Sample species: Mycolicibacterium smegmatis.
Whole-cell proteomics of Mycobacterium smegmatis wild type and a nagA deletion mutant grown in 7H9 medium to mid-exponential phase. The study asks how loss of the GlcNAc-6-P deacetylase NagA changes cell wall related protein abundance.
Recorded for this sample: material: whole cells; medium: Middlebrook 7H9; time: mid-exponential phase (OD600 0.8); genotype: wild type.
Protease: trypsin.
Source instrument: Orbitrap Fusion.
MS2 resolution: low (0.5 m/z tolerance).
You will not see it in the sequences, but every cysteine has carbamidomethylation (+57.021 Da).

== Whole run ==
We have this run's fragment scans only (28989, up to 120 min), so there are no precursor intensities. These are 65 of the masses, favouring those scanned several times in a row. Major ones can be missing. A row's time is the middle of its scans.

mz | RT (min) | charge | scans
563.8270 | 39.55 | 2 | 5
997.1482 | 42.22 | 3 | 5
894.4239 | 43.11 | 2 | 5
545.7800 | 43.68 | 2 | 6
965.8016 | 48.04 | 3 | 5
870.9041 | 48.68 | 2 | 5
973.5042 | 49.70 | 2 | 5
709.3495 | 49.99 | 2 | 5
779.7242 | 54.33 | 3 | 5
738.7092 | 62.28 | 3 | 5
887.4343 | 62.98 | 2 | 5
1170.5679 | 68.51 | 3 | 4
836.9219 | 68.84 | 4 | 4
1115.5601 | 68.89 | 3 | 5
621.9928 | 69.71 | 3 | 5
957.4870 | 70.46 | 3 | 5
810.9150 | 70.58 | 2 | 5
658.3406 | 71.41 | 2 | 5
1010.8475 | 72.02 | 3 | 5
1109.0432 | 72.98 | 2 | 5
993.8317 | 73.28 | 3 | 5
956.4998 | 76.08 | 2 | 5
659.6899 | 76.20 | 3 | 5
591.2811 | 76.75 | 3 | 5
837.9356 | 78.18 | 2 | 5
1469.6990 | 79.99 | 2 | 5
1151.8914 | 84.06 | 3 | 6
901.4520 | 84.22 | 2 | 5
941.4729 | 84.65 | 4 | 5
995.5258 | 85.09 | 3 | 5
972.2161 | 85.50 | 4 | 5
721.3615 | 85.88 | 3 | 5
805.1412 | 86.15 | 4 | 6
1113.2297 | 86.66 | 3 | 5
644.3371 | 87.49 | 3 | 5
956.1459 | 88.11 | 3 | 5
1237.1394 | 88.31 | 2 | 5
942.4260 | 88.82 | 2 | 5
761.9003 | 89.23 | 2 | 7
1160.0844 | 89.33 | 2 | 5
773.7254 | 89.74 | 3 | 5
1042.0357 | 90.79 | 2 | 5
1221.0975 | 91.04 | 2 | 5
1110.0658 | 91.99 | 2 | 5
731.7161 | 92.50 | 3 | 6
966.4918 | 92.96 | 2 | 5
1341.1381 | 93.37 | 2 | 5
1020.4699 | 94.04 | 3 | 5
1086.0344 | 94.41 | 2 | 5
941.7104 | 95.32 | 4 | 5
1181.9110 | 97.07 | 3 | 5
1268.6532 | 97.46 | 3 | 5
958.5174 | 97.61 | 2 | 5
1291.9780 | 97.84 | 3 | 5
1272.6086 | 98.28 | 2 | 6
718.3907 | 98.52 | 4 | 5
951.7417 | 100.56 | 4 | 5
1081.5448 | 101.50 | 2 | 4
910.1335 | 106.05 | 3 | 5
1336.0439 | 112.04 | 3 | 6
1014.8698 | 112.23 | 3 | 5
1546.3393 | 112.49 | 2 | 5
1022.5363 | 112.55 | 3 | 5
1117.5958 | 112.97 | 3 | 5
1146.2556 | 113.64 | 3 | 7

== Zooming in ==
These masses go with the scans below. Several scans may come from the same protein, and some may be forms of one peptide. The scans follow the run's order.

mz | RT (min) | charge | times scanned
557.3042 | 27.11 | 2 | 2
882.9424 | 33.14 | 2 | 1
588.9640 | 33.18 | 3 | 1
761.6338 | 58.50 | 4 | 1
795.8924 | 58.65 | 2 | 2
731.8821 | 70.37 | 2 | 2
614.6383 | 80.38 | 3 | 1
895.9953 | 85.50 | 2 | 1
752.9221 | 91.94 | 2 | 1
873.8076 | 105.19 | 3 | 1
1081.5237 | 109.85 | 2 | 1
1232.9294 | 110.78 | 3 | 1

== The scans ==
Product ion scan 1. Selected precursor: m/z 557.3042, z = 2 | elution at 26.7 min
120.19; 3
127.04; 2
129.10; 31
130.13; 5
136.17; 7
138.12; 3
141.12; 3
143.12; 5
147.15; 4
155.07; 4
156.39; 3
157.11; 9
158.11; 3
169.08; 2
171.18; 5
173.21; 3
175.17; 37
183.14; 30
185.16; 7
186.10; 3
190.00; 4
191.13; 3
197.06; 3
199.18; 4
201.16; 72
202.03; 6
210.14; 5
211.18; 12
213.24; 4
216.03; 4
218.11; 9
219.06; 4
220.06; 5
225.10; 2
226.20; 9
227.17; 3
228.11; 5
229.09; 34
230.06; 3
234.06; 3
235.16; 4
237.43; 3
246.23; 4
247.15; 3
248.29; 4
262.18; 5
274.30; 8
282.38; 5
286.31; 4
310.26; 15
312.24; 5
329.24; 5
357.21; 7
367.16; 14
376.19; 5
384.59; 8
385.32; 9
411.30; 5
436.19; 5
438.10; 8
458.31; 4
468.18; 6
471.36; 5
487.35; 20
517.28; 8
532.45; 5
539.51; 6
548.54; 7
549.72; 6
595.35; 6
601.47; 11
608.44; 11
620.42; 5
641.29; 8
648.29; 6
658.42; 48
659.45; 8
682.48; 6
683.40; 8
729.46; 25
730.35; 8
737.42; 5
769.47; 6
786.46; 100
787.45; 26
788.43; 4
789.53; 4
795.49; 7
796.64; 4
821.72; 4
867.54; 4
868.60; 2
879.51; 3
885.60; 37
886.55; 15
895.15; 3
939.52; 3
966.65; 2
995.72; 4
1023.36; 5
Peak annotations:
786.46,y9
201.16,a2
658.42,y7
175.17,y1
885.60,y10
229.09,b2
787.45,y9 M+1
729.46,y8
487.35,y5
310.26,b3-H2O
886.55,y10 M+1
367.16,b4-H2O
211.18,b2-H2O
601.47,y6
157.11,y1-H2O
385.32,b4
659.45,y7 M+1
641.29,y7-NH3
730.35,y8 M+1
274.30,y2
357.21,a4
769.47,y9-NH3
939.52,b11
Plausible peptides:
1. EVVGAGNGGVVR (confidence 0.99)
Source protein: DUF3710 domain-containing protein (MSMEG_2766, A0QW09)

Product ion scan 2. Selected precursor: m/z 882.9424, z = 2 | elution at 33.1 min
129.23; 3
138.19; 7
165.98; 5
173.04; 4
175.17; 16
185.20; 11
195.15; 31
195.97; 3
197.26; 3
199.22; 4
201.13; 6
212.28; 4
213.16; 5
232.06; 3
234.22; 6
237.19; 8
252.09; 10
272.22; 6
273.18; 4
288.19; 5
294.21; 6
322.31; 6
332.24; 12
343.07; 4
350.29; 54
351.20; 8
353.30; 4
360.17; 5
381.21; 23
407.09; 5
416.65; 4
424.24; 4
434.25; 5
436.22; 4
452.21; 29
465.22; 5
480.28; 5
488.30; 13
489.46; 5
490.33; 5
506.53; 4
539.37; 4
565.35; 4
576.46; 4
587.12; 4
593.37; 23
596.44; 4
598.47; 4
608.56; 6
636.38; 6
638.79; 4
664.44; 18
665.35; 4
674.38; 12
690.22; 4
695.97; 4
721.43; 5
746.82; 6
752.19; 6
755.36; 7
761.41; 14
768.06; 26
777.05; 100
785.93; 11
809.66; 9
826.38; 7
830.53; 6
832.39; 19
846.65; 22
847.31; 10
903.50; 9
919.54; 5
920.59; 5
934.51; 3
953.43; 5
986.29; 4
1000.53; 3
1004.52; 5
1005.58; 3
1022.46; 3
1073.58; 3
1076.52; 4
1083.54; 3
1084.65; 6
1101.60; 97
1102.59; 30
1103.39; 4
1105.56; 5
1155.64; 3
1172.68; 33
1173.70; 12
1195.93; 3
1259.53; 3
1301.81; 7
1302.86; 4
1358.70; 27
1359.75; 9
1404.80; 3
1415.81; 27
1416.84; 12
Peak annotations:
777.05,y16²⁺
1101.60,y11
350.29,b3
1172.68,y12
195.15,b2-H2O
1102.59,y11 M+1
452.21,y9²⁺
1415.81,y15
1358.70,y14
768.06,y16-H2O²⁺
593.37,b6
832.39,y8
664.44,b7
175.17,y1
761.41,y7 or b8
488.30,y5
674.38,y6
1173.70,y12 M+1
332.24,b3-H2O
1416.84,y15 M+1
185.20,a2
903.50,y9
1359.75,y14 M+1
351.20,b3 M+1
1301.81,y13
322.31,a3
636.38,a7
272.22,y2-NH3
1084.65,y11-NH3
213.16,b2
489.46,y5 M+1
360.17,y3
665.35,b7 M+1
565.35,a6
1302.86,y13 M+1
1083.54,y11-H2O
1073.58,b12-H2O
1155.64,y12-NH3
Plausible peptides:
1. LVHGGEAPTAASWGAANR (confidence 0.99)
Source protein: Glutamine synthetase (glnA, A0R083)

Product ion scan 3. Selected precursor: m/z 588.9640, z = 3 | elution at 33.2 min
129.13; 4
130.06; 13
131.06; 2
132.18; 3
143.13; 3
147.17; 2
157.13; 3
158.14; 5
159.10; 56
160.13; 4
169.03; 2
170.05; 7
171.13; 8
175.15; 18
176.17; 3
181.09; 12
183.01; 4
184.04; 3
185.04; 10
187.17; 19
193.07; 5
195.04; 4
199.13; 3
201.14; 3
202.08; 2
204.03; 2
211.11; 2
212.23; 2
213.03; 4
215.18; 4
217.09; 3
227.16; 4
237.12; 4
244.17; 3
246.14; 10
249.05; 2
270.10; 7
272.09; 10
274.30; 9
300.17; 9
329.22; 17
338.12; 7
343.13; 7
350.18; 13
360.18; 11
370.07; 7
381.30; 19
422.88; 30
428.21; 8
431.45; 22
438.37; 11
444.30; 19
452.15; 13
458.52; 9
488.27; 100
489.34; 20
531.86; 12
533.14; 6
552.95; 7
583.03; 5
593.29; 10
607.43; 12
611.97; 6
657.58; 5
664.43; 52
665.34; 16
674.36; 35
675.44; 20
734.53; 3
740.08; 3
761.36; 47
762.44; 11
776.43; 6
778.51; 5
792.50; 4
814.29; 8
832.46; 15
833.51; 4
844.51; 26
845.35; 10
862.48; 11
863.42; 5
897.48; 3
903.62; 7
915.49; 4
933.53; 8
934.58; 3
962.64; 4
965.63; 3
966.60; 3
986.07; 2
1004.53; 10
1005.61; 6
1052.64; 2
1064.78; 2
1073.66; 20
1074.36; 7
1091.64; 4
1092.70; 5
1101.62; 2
Same neutral mass as scan 2, at another charge and at about the same time. The peaks in common include that scan's b7, y1, y3, y5, y6, y8, y9²⁺ and y11.
Peak annotations:
488.27,y5
159.10,imm(W)
664.43,b7
761.36,y7
674.36,y6
422.88,b9-H2O²⁺
489.34,y5 M+1
675.44,y6 M+1
381.30,b8²⁺ or y7²⁺
175.15,y1
665.34,b7 M+1
832.46,y8
452.15,y9²⁺
350.18,b3
360.18,y3
862.48,b9
762.44,y7 M+1
593.29,b6
1004.53,y10 or b11
933.53,b10
863.42,b9 M+1
158.14,y1-NH3
833.51,y8 M+1
1091.64,b12
915.49,b10-H2O
157.13,y1-H2O
934.58,b10 M+1
1101.62,y11
Plausible peptides:
1. LVHGGEAPTAASWGAANR (confidence 0.99)
Source protein: Glutamine synthetase (glnA, A0R083)

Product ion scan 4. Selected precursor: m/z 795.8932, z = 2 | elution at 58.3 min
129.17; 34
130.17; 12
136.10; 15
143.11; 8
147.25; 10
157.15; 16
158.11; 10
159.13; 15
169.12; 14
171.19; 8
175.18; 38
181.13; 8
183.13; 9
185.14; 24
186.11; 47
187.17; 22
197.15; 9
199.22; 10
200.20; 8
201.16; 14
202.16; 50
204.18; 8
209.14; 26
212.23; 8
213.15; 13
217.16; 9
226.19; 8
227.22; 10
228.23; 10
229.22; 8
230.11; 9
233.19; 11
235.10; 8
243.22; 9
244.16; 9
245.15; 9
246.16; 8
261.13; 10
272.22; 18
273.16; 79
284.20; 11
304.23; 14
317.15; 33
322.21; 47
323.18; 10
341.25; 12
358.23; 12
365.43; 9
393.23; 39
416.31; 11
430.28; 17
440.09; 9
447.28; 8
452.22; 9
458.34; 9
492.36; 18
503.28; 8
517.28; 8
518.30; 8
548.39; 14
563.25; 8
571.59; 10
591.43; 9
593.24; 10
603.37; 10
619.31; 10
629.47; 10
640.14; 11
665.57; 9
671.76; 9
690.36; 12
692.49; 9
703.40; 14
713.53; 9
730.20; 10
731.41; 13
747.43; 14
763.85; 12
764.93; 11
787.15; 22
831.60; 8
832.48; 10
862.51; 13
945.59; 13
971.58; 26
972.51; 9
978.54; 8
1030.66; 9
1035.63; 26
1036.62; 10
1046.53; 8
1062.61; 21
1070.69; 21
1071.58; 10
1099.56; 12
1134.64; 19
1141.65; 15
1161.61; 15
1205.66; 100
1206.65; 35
Peak annotations:
186.11,b2
129.17,y1-H2O
317.15,b3
787.15,prec-H2O²⁺
1062.61,y11
430.28,b4
1161.61,y12
548.39,y5
169.12,b2-NH3
703.40,y14²⁺
747.43,y8
862.51,y9
690.36,y7
147.25,y1
619.31,y6
447.28,y4
204.18,y2
Plausible peptides:
1. ANMIVSLDGAATQDGK (confidence 0.99)
Source protein: Bifunctional enzyme riboflavin biosynthesis protein ribD: diaminohydroxyphosphoribosylaminopyrimidine deaminase + 5-amino-6-(5-phosphoribosylamino)uracil reductase (MSMEI_2718, I7G7F4)

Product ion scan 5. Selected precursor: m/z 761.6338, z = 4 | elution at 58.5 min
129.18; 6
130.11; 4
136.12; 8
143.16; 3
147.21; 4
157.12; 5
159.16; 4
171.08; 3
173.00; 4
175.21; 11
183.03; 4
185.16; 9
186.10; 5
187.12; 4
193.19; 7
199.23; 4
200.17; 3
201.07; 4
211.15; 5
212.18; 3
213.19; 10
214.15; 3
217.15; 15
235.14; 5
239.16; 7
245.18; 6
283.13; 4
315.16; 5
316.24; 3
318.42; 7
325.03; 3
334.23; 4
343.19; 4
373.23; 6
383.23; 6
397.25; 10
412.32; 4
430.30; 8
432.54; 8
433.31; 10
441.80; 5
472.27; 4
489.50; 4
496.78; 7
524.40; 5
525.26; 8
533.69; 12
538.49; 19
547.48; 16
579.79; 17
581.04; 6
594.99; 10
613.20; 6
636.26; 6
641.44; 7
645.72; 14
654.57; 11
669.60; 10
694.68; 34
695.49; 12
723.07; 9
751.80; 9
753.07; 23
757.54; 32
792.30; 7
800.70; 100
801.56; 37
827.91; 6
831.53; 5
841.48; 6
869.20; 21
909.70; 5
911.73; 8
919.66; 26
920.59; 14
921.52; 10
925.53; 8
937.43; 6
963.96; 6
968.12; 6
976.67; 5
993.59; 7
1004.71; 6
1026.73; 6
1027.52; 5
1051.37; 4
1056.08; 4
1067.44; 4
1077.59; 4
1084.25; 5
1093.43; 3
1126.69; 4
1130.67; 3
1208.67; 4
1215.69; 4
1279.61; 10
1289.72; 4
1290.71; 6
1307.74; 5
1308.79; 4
Peak annotations:
800.70,y13²⁺
694.68,y11²⁺
757.54,prec-H2O⁴⁺
919.66,y15²⁺
869.20,y14²⁺
579.79,y14³⁺
175.21,y1
654.57,b13²⁺
397.25,b7²⁺
723.07,b14²⁺
751.80,y12²⁺
432.54,b8²⁺
136.12,imm(Y)
641.44,y4
1026.73,y17²⁺
841.48,y6
1307.74,b13
1308.79,b13 M+1
143.16,b2
Plausible peptides:
1. AALDRHEAAGTITHPDYLQAAAEFYRR (confidence 0.99)
Source protein: Proline iminopeptidase (MSMEG_2681, A0QVS8)

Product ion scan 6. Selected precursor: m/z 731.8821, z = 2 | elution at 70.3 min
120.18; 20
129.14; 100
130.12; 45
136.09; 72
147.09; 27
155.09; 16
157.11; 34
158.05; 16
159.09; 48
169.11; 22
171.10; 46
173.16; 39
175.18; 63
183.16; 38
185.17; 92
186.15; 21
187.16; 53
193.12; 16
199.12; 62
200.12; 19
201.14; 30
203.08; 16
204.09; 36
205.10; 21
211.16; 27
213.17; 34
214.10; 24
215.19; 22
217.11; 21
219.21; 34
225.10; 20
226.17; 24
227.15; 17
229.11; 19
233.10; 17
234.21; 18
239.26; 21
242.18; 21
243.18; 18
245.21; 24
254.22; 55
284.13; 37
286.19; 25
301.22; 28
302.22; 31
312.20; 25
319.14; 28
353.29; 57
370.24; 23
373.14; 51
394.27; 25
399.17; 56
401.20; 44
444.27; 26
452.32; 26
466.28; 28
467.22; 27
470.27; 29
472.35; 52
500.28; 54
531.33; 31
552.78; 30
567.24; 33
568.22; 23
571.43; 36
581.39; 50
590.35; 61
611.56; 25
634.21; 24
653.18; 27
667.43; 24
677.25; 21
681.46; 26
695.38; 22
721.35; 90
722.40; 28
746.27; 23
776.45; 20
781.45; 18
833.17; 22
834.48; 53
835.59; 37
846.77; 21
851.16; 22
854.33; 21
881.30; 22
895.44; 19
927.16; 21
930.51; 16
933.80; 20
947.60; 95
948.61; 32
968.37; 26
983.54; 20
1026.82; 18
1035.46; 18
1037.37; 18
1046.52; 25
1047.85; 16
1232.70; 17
Peak annotations:
947.60,y9
721.35,y7
175.18,y1
590.35,y6
399.17,b4-H2O
834.48,y8
581.39,y11²⁺
284.13,b3-H2O
157.11,y1-H2O
213.17,b2-H2O
948.61,y9 M+1
302.22,b3
722.40,y7 M+1
444.27,y4-H2O
1046.52,y10
667.43,y13²⁺
983.54,b10-H2O
1232.70,y12
930.51,b9
203.08,a2
Plausible peptides:
1. ETADVILMGASTVR (confidence 0.99)
Source protein: Bifunctional enzyme riboflavin biosynthesis protein ribD: diaminohydroxyphosphoribosylaminopyrimidine deaminase + 5-amino-6-(5-phosphoribosylamino)uracil reductase (MSMEI_2718, I7G7F4)

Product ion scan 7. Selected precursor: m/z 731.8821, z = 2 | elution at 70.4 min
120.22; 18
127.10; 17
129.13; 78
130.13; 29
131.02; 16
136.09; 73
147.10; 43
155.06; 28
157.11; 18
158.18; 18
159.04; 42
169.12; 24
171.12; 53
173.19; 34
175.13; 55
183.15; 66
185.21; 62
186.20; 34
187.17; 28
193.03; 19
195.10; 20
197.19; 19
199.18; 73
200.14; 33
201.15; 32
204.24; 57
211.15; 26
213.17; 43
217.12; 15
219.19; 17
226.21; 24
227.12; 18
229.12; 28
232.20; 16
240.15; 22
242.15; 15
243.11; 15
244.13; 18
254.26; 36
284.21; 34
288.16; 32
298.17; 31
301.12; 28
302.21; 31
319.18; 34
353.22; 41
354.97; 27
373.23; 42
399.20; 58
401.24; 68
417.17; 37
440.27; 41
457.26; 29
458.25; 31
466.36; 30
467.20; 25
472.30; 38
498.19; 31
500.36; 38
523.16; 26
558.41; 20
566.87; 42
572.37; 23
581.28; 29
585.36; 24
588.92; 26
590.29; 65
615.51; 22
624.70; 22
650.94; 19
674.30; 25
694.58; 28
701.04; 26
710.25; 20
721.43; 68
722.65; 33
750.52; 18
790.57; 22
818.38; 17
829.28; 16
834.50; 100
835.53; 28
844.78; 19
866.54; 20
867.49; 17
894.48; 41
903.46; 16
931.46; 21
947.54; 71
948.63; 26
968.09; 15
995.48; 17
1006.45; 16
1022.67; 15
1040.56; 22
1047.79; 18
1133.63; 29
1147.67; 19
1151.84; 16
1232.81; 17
Same precursor as scan 6 and at about the same time. Recurring here: scan 6's b3, y1, y6, y7, y8, y9 and y12.
Peak annotations:
834.50,y8
947.54,y9
721.43,y7
590.29,y6
399.20,b4-H2O
175.13,y1
213.17,b2-H2O
417.17,b4
284.21,b3-H2O
302.21,b3
498.19,b5-H2O
835.53,y8 M+1
948.63,y9 M+1
572.37,y6-H2O or y11-H2O²⁺
157.11,y1-H2O
1232.81,y12
Plausible peptides:
1. ETADVILMGASTVR (confidence 0.99)
Source protein: Bifunctional enzyme riboflavin biosynthesis protein ribD: diaminohydroxyphosphoribosylaminopyrimidine deaminase + 5-amino-6-(5-phosphoribosylamino)uracil reductase (MSMEI_2718, I7G7F4)

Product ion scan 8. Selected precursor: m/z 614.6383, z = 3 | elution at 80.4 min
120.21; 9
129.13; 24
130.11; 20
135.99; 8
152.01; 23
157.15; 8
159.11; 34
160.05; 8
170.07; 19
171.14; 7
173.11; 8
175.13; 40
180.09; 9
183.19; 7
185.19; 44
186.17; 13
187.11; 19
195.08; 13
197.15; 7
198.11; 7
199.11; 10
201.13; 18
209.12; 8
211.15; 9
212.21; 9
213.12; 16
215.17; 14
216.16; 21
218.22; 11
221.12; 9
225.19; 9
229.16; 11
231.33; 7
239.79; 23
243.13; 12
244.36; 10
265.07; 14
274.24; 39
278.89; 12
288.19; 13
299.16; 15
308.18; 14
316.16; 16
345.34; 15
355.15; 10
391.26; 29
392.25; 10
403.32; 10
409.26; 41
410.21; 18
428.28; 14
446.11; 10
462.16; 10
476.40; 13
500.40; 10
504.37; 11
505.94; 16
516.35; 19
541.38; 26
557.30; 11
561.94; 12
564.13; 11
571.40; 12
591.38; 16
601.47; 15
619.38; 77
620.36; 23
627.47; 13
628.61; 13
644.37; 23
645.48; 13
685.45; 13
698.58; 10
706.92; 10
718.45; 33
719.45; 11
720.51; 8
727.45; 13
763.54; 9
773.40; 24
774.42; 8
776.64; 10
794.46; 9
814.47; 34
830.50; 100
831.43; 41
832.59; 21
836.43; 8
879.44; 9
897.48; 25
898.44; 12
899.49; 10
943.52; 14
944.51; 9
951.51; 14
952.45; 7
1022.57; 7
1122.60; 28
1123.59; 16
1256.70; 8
Peak annotations:
175.13,y1
274.24,y2
814.47,y8
159.11,imm(W)
541.38,y5
316.16,b2
951.51,y9
428.28,y4
727.45,y7
288.19,a2
476.40,y9²⁺
706.92,y14²⁺
500.40,b4
120.21,imm(F)
763.54,y15²⁺
157.15,y1-H2O
1022.57,y10
952.45,y9 M+1
Plausible peptides:
1. WEIADGFAHSADLPGVR via the M+1 peak (confidence 0.99)
Source protein: Formamidase (MSMEG_0484, A0QPQ9)

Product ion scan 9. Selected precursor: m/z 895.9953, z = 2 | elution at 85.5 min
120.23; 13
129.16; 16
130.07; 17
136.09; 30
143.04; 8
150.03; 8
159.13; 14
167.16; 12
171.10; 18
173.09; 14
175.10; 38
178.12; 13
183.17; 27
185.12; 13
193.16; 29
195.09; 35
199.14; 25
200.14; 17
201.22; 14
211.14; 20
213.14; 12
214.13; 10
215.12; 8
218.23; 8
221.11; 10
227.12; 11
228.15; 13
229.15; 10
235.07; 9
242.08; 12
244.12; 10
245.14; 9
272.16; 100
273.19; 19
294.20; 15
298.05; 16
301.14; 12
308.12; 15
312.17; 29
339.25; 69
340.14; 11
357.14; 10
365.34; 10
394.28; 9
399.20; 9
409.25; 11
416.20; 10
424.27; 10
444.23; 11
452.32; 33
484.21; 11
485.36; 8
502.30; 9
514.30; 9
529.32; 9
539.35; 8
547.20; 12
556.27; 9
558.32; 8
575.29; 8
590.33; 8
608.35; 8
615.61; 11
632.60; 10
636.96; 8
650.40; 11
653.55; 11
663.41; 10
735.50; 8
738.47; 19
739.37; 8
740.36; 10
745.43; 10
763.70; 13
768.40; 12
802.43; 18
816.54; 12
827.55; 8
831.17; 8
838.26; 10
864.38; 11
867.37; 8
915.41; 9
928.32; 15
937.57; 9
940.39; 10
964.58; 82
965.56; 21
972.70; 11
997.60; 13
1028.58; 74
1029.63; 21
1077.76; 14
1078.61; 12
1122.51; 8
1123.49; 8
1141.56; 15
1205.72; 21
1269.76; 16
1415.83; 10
Peak annotations:
1028.58,y9
175.10,y1
312.17,b3
199.14,b2
1029.63,y9 M+1
1205.72,a11
171.10,a2
802.43,y7
1269.76,y11
1141.56,y10
294.20,b3-H2O
409.25,b4
650.40,b6
416.20,y3
745.43,b7-H2O
558.32,y5
735.50,a7
Plausible peptides:
1. TPLPIQLPEPM[+15.9949]AAQLR (confidence 0.99)
Source protein: DUF3710 domain-containing protein (MSMEG_2766, A0QW09)

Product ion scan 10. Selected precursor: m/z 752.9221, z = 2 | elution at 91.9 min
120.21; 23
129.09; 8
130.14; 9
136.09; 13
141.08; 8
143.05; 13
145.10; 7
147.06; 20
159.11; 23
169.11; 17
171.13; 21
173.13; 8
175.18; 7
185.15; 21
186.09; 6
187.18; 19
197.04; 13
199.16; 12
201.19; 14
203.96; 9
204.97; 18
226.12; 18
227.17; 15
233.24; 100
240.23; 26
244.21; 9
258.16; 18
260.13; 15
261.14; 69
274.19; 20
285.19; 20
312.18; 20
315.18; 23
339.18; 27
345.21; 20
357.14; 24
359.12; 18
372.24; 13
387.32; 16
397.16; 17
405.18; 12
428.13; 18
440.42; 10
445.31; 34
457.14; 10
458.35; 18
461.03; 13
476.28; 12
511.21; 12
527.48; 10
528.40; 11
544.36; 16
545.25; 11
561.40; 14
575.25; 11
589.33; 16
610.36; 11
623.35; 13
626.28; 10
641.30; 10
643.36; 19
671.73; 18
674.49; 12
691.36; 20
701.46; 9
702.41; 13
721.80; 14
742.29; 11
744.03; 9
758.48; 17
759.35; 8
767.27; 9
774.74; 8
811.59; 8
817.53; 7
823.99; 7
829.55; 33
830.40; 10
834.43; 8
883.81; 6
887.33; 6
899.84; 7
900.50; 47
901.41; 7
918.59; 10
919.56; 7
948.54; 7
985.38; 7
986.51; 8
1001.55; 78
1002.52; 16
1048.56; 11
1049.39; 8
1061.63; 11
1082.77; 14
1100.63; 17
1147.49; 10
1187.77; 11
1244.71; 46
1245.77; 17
Peak annotations:
233.24,a2
1001.55,y10
261.14,b2
900.50,y9
1244.71,y13
445.31,y4
829.55,y8
120.21,imm(F)
147.06,y1
643.36,y6
1100.63,y11
1245.77,y13 M+1
758.48,y7
1002.52,y10 M+1
544.36,y5
260.13,y2
405.18,b4
476.28,a5
1187.77,y12
830.40,y8 M+1
744.03,prec-H2O²⁺
759.35,y7 M+1
129.09,y1-H2O
834.43,a9
901.41,y9 M+1
Plausible peptides:
1. LFGSVTAADVVNAIK (confidence 0.99)
Source protein: Large ribosomal subunit protein bL9 (rplI, A0R7F6)

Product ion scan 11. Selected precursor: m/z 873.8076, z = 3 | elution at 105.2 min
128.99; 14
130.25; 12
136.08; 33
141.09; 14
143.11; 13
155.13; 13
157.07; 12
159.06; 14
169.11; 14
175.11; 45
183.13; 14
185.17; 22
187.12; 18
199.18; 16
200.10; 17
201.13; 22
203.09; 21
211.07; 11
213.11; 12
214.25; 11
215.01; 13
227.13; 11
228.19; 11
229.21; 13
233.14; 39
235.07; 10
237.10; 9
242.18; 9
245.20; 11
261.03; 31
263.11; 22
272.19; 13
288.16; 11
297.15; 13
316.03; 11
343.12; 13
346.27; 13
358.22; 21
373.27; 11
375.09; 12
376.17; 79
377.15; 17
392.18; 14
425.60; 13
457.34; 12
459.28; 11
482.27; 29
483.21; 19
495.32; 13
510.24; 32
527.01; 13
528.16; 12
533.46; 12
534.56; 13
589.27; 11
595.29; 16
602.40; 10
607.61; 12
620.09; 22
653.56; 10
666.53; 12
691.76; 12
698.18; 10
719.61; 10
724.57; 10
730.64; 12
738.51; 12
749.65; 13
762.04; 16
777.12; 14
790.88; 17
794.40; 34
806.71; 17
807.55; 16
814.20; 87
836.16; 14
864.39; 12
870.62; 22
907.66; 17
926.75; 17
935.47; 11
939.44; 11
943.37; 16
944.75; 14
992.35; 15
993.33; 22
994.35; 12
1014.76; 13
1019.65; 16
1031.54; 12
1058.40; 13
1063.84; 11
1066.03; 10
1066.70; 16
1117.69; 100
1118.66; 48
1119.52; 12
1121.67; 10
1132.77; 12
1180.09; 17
Peak annotations:
1117.69,y11
814.20,y16²⁺
376.17,b3
1118.66,y11 M+1
175.11,y1
233.14,a2
794.40,y8
261.03,b2
870.62,y17²⁺
1180.09,y22²⁺
377.15,b3 M+1
595.29,y5
157.07,y1-H2O or y2²⁺
1066.03,y20²⁺
Plausible peptides:
1. IFDLFDELPFAGHPIIGAAAVLHR (confidence 0.99)
Source protein: Phenazine biosynthesis protein PhzF (MSMEI_6598, I7GGP2)

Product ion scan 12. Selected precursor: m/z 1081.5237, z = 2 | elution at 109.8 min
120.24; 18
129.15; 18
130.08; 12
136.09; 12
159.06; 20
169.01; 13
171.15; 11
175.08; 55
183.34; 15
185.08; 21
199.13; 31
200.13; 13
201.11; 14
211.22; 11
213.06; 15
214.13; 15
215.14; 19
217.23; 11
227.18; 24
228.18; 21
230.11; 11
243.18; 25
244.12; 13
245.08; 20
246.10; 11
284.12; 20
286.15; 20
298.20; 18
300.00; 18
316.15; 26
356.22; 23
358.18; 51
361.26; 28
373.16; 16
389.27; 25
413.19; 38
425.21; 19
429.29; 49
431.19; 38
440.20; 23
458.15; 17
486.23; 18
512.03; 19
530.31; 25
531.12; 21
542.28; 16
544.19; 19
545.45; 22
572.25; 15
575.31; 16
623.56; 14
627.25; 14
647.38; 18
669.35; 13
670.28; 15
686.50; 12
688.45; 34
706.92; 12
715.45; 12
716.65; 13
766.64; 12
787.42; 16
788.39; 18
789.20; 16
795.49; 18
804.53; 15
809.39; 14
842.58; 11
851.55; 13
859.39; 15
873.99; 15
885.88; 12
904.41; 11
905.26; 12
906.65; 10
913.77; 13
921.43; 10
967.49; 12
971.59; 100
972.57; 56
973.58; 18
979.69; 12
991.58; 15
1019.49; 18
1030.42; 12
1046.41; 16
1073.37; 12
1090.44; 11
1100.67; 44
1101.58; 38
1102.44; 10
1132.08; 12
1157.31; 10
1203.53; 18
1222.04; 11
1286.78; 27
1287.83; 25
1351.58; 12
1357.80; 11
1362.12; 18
Peak annotations:
971.59,y9
972.57,y9 M+1
175.08,y1
358.18,b3-NH3
429.29,b4-NH3
1100.67,y10
1101.58,y10 M+1
688.45,y6
1286.78,y11
1287.83,y11 M+1
389.27,y3
159.06,imm(W)
544.19,b5-NH3
120.24,imm(F)
788.39,b7-NH3
787.42,b7-H2O
575.31,y5
859.39,b8-NH3
1357.80,y12
Plausible peptides:
1. QFVADEDAWEPADLSVTLR (confidence 0.98)
Source protein: Short-chain dehydrogenase/reductase SDR (MSMEI_5743, I7G970)

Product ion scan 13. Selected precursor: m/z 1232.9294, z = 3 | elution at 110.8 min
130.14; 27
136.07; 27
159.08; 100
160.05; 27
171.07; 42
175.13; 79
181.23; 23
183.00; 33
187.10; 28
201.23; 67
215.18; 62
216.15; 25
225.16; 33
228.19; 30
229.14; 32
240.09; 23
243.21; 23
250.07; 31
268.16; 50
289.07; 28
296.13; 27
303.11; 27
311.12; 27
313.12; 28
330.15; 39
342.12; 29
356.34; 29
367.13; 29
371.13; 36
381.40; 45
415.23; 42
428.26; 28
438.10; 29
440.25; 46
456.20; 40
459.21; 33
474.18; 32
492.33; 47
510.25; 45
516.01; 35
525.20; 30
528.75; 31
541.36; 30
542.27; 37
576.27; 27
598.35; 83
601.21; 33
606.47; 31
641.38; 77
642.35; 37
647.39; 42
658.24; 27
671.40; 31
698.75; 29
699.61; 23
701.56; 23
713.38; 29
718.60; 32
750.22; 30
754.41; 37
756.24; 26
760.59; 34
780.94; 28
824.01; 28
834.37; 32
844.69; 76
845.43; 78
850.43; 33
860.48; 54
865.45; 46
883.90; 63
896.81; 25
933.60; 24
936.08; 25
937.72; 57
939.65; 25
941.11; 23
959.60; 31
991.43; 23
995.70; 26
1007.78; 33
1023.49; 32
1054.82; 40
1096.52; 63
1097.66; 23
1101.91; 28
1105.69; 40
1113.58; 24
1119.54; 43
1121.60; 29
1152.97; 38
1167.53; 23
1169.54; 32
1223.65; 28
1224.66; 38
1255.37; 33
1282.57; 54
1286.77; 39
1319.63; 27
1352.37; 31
Peak annotations:
598.35,y4
175.13,y1
845.43,b16²⁺
641.38,b6
1096.52,y8
215.18,a2
1282.57,y10
860.48,y6
865.45,b9-H2O
510.25,b5-H2O
1286.77,y22²⁺
642.35,b6 M+1
225.16,b2-H2O
1169.54,y20²⁺
959.60,y7
713.38,y5
136.07,imm(Y)
995.70,y17-H2O²⁺
1097.66,y8 M+1
243.21,b2
Plausible peptides:
1. ELPTSLGNALESM[+15.9949]ENSELVAEALGEHVFDYFLR (confidence 0.99)
Source protein: Glutamine synthetase (glnA, A0R083)

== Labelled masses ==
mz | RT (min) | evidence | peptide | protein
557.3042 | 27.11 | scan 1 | EVVGAGNGGVVR | DUF3710 domain-containing protein (A0QW09)
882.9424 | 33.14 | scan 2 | LVHGGEAPTAASWGAANR | glnA
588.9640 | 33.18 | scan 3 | LVHGGEAPTAASWGAANR | glnA
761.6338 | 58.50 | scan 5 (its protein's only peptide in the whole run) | AALDRHEAAGTITHPDYLQAAAEFYRR | Proline iminopeptidase (A0QVS8) (rests on one peptide)
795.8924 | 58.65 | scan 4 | ANMIVSLDGAATQDGK | Bifunctional enzyme riboflavin biosynthesis protein ribD: diaminohydroxyphosphoribosylaminopyrimidine deaminase + 5-amino-6-(5-phosphoribosylamino)uracil reductase (I7G7F4)
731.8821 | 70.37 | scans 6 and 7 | ETADVILMGASTVR | Bifunctional enzyme riboflavin biosynthesis protein ribD: diaminohydroxyphosphoribosylaminopyrimidine deaminase + 5-amino-6-(5-phosphoribosylamino)uracil reductase (I7G7F4)
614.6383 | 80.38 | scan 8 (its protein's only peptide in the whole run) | WEIADGFAHSADLPGVR via the M+1 peak | Formamidase (A0QPQ9) (rests on one peptide)
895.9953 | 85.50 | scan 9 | TPLPIQLPEPM[+15.9949]AAQLR | DUF3710 domain-containing protein (A0QW09)
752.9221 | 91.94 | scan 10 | LFGSVTAADVVNAIK | rplI
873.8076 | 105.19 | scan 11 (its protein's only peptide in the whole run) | IFDLFDELPFAGHPIIGAAAVLHR | Phenazine biosynthesis protein PhzF (I7GGP2) (rests on one peptide)
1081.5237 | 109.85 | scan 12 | QFVADEDAWEPADLSVTLR | Short-chain dehydrogenase/reductase SDR (I7G970)
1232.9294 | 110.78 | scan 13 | ELPTSLGNALESM[+15.9949]ENSELVAEALGEHVFDYFLR | glnA

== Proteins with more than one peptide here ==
- Scans 1 and 9: 2 peptides of DUF3710 domain-containing protein (MSMEG_2766, A0QW09). These scans cover residues 138-149 and 198-213 of its 264 residues.
- Scans 2, 3 and 13: 2 peptides of Glutamine synthetase (glnA, A0R083). These scans cover residues 299-316 and 390-422 of its 446 residues.
- Scans 4, 6 and 7: 2 peptides of Bifunctional enzyme riboflavin biosynthesis protein ribD: diaminohydroxyphosphoribosylaminopyrimidine deaminase + 5-amino-6-(5-phosphoribosylamino)uracil reductase (MSMEI_2718, I7G7F4). These scans cover residues 45-60 and 78-91 of its 260 residues.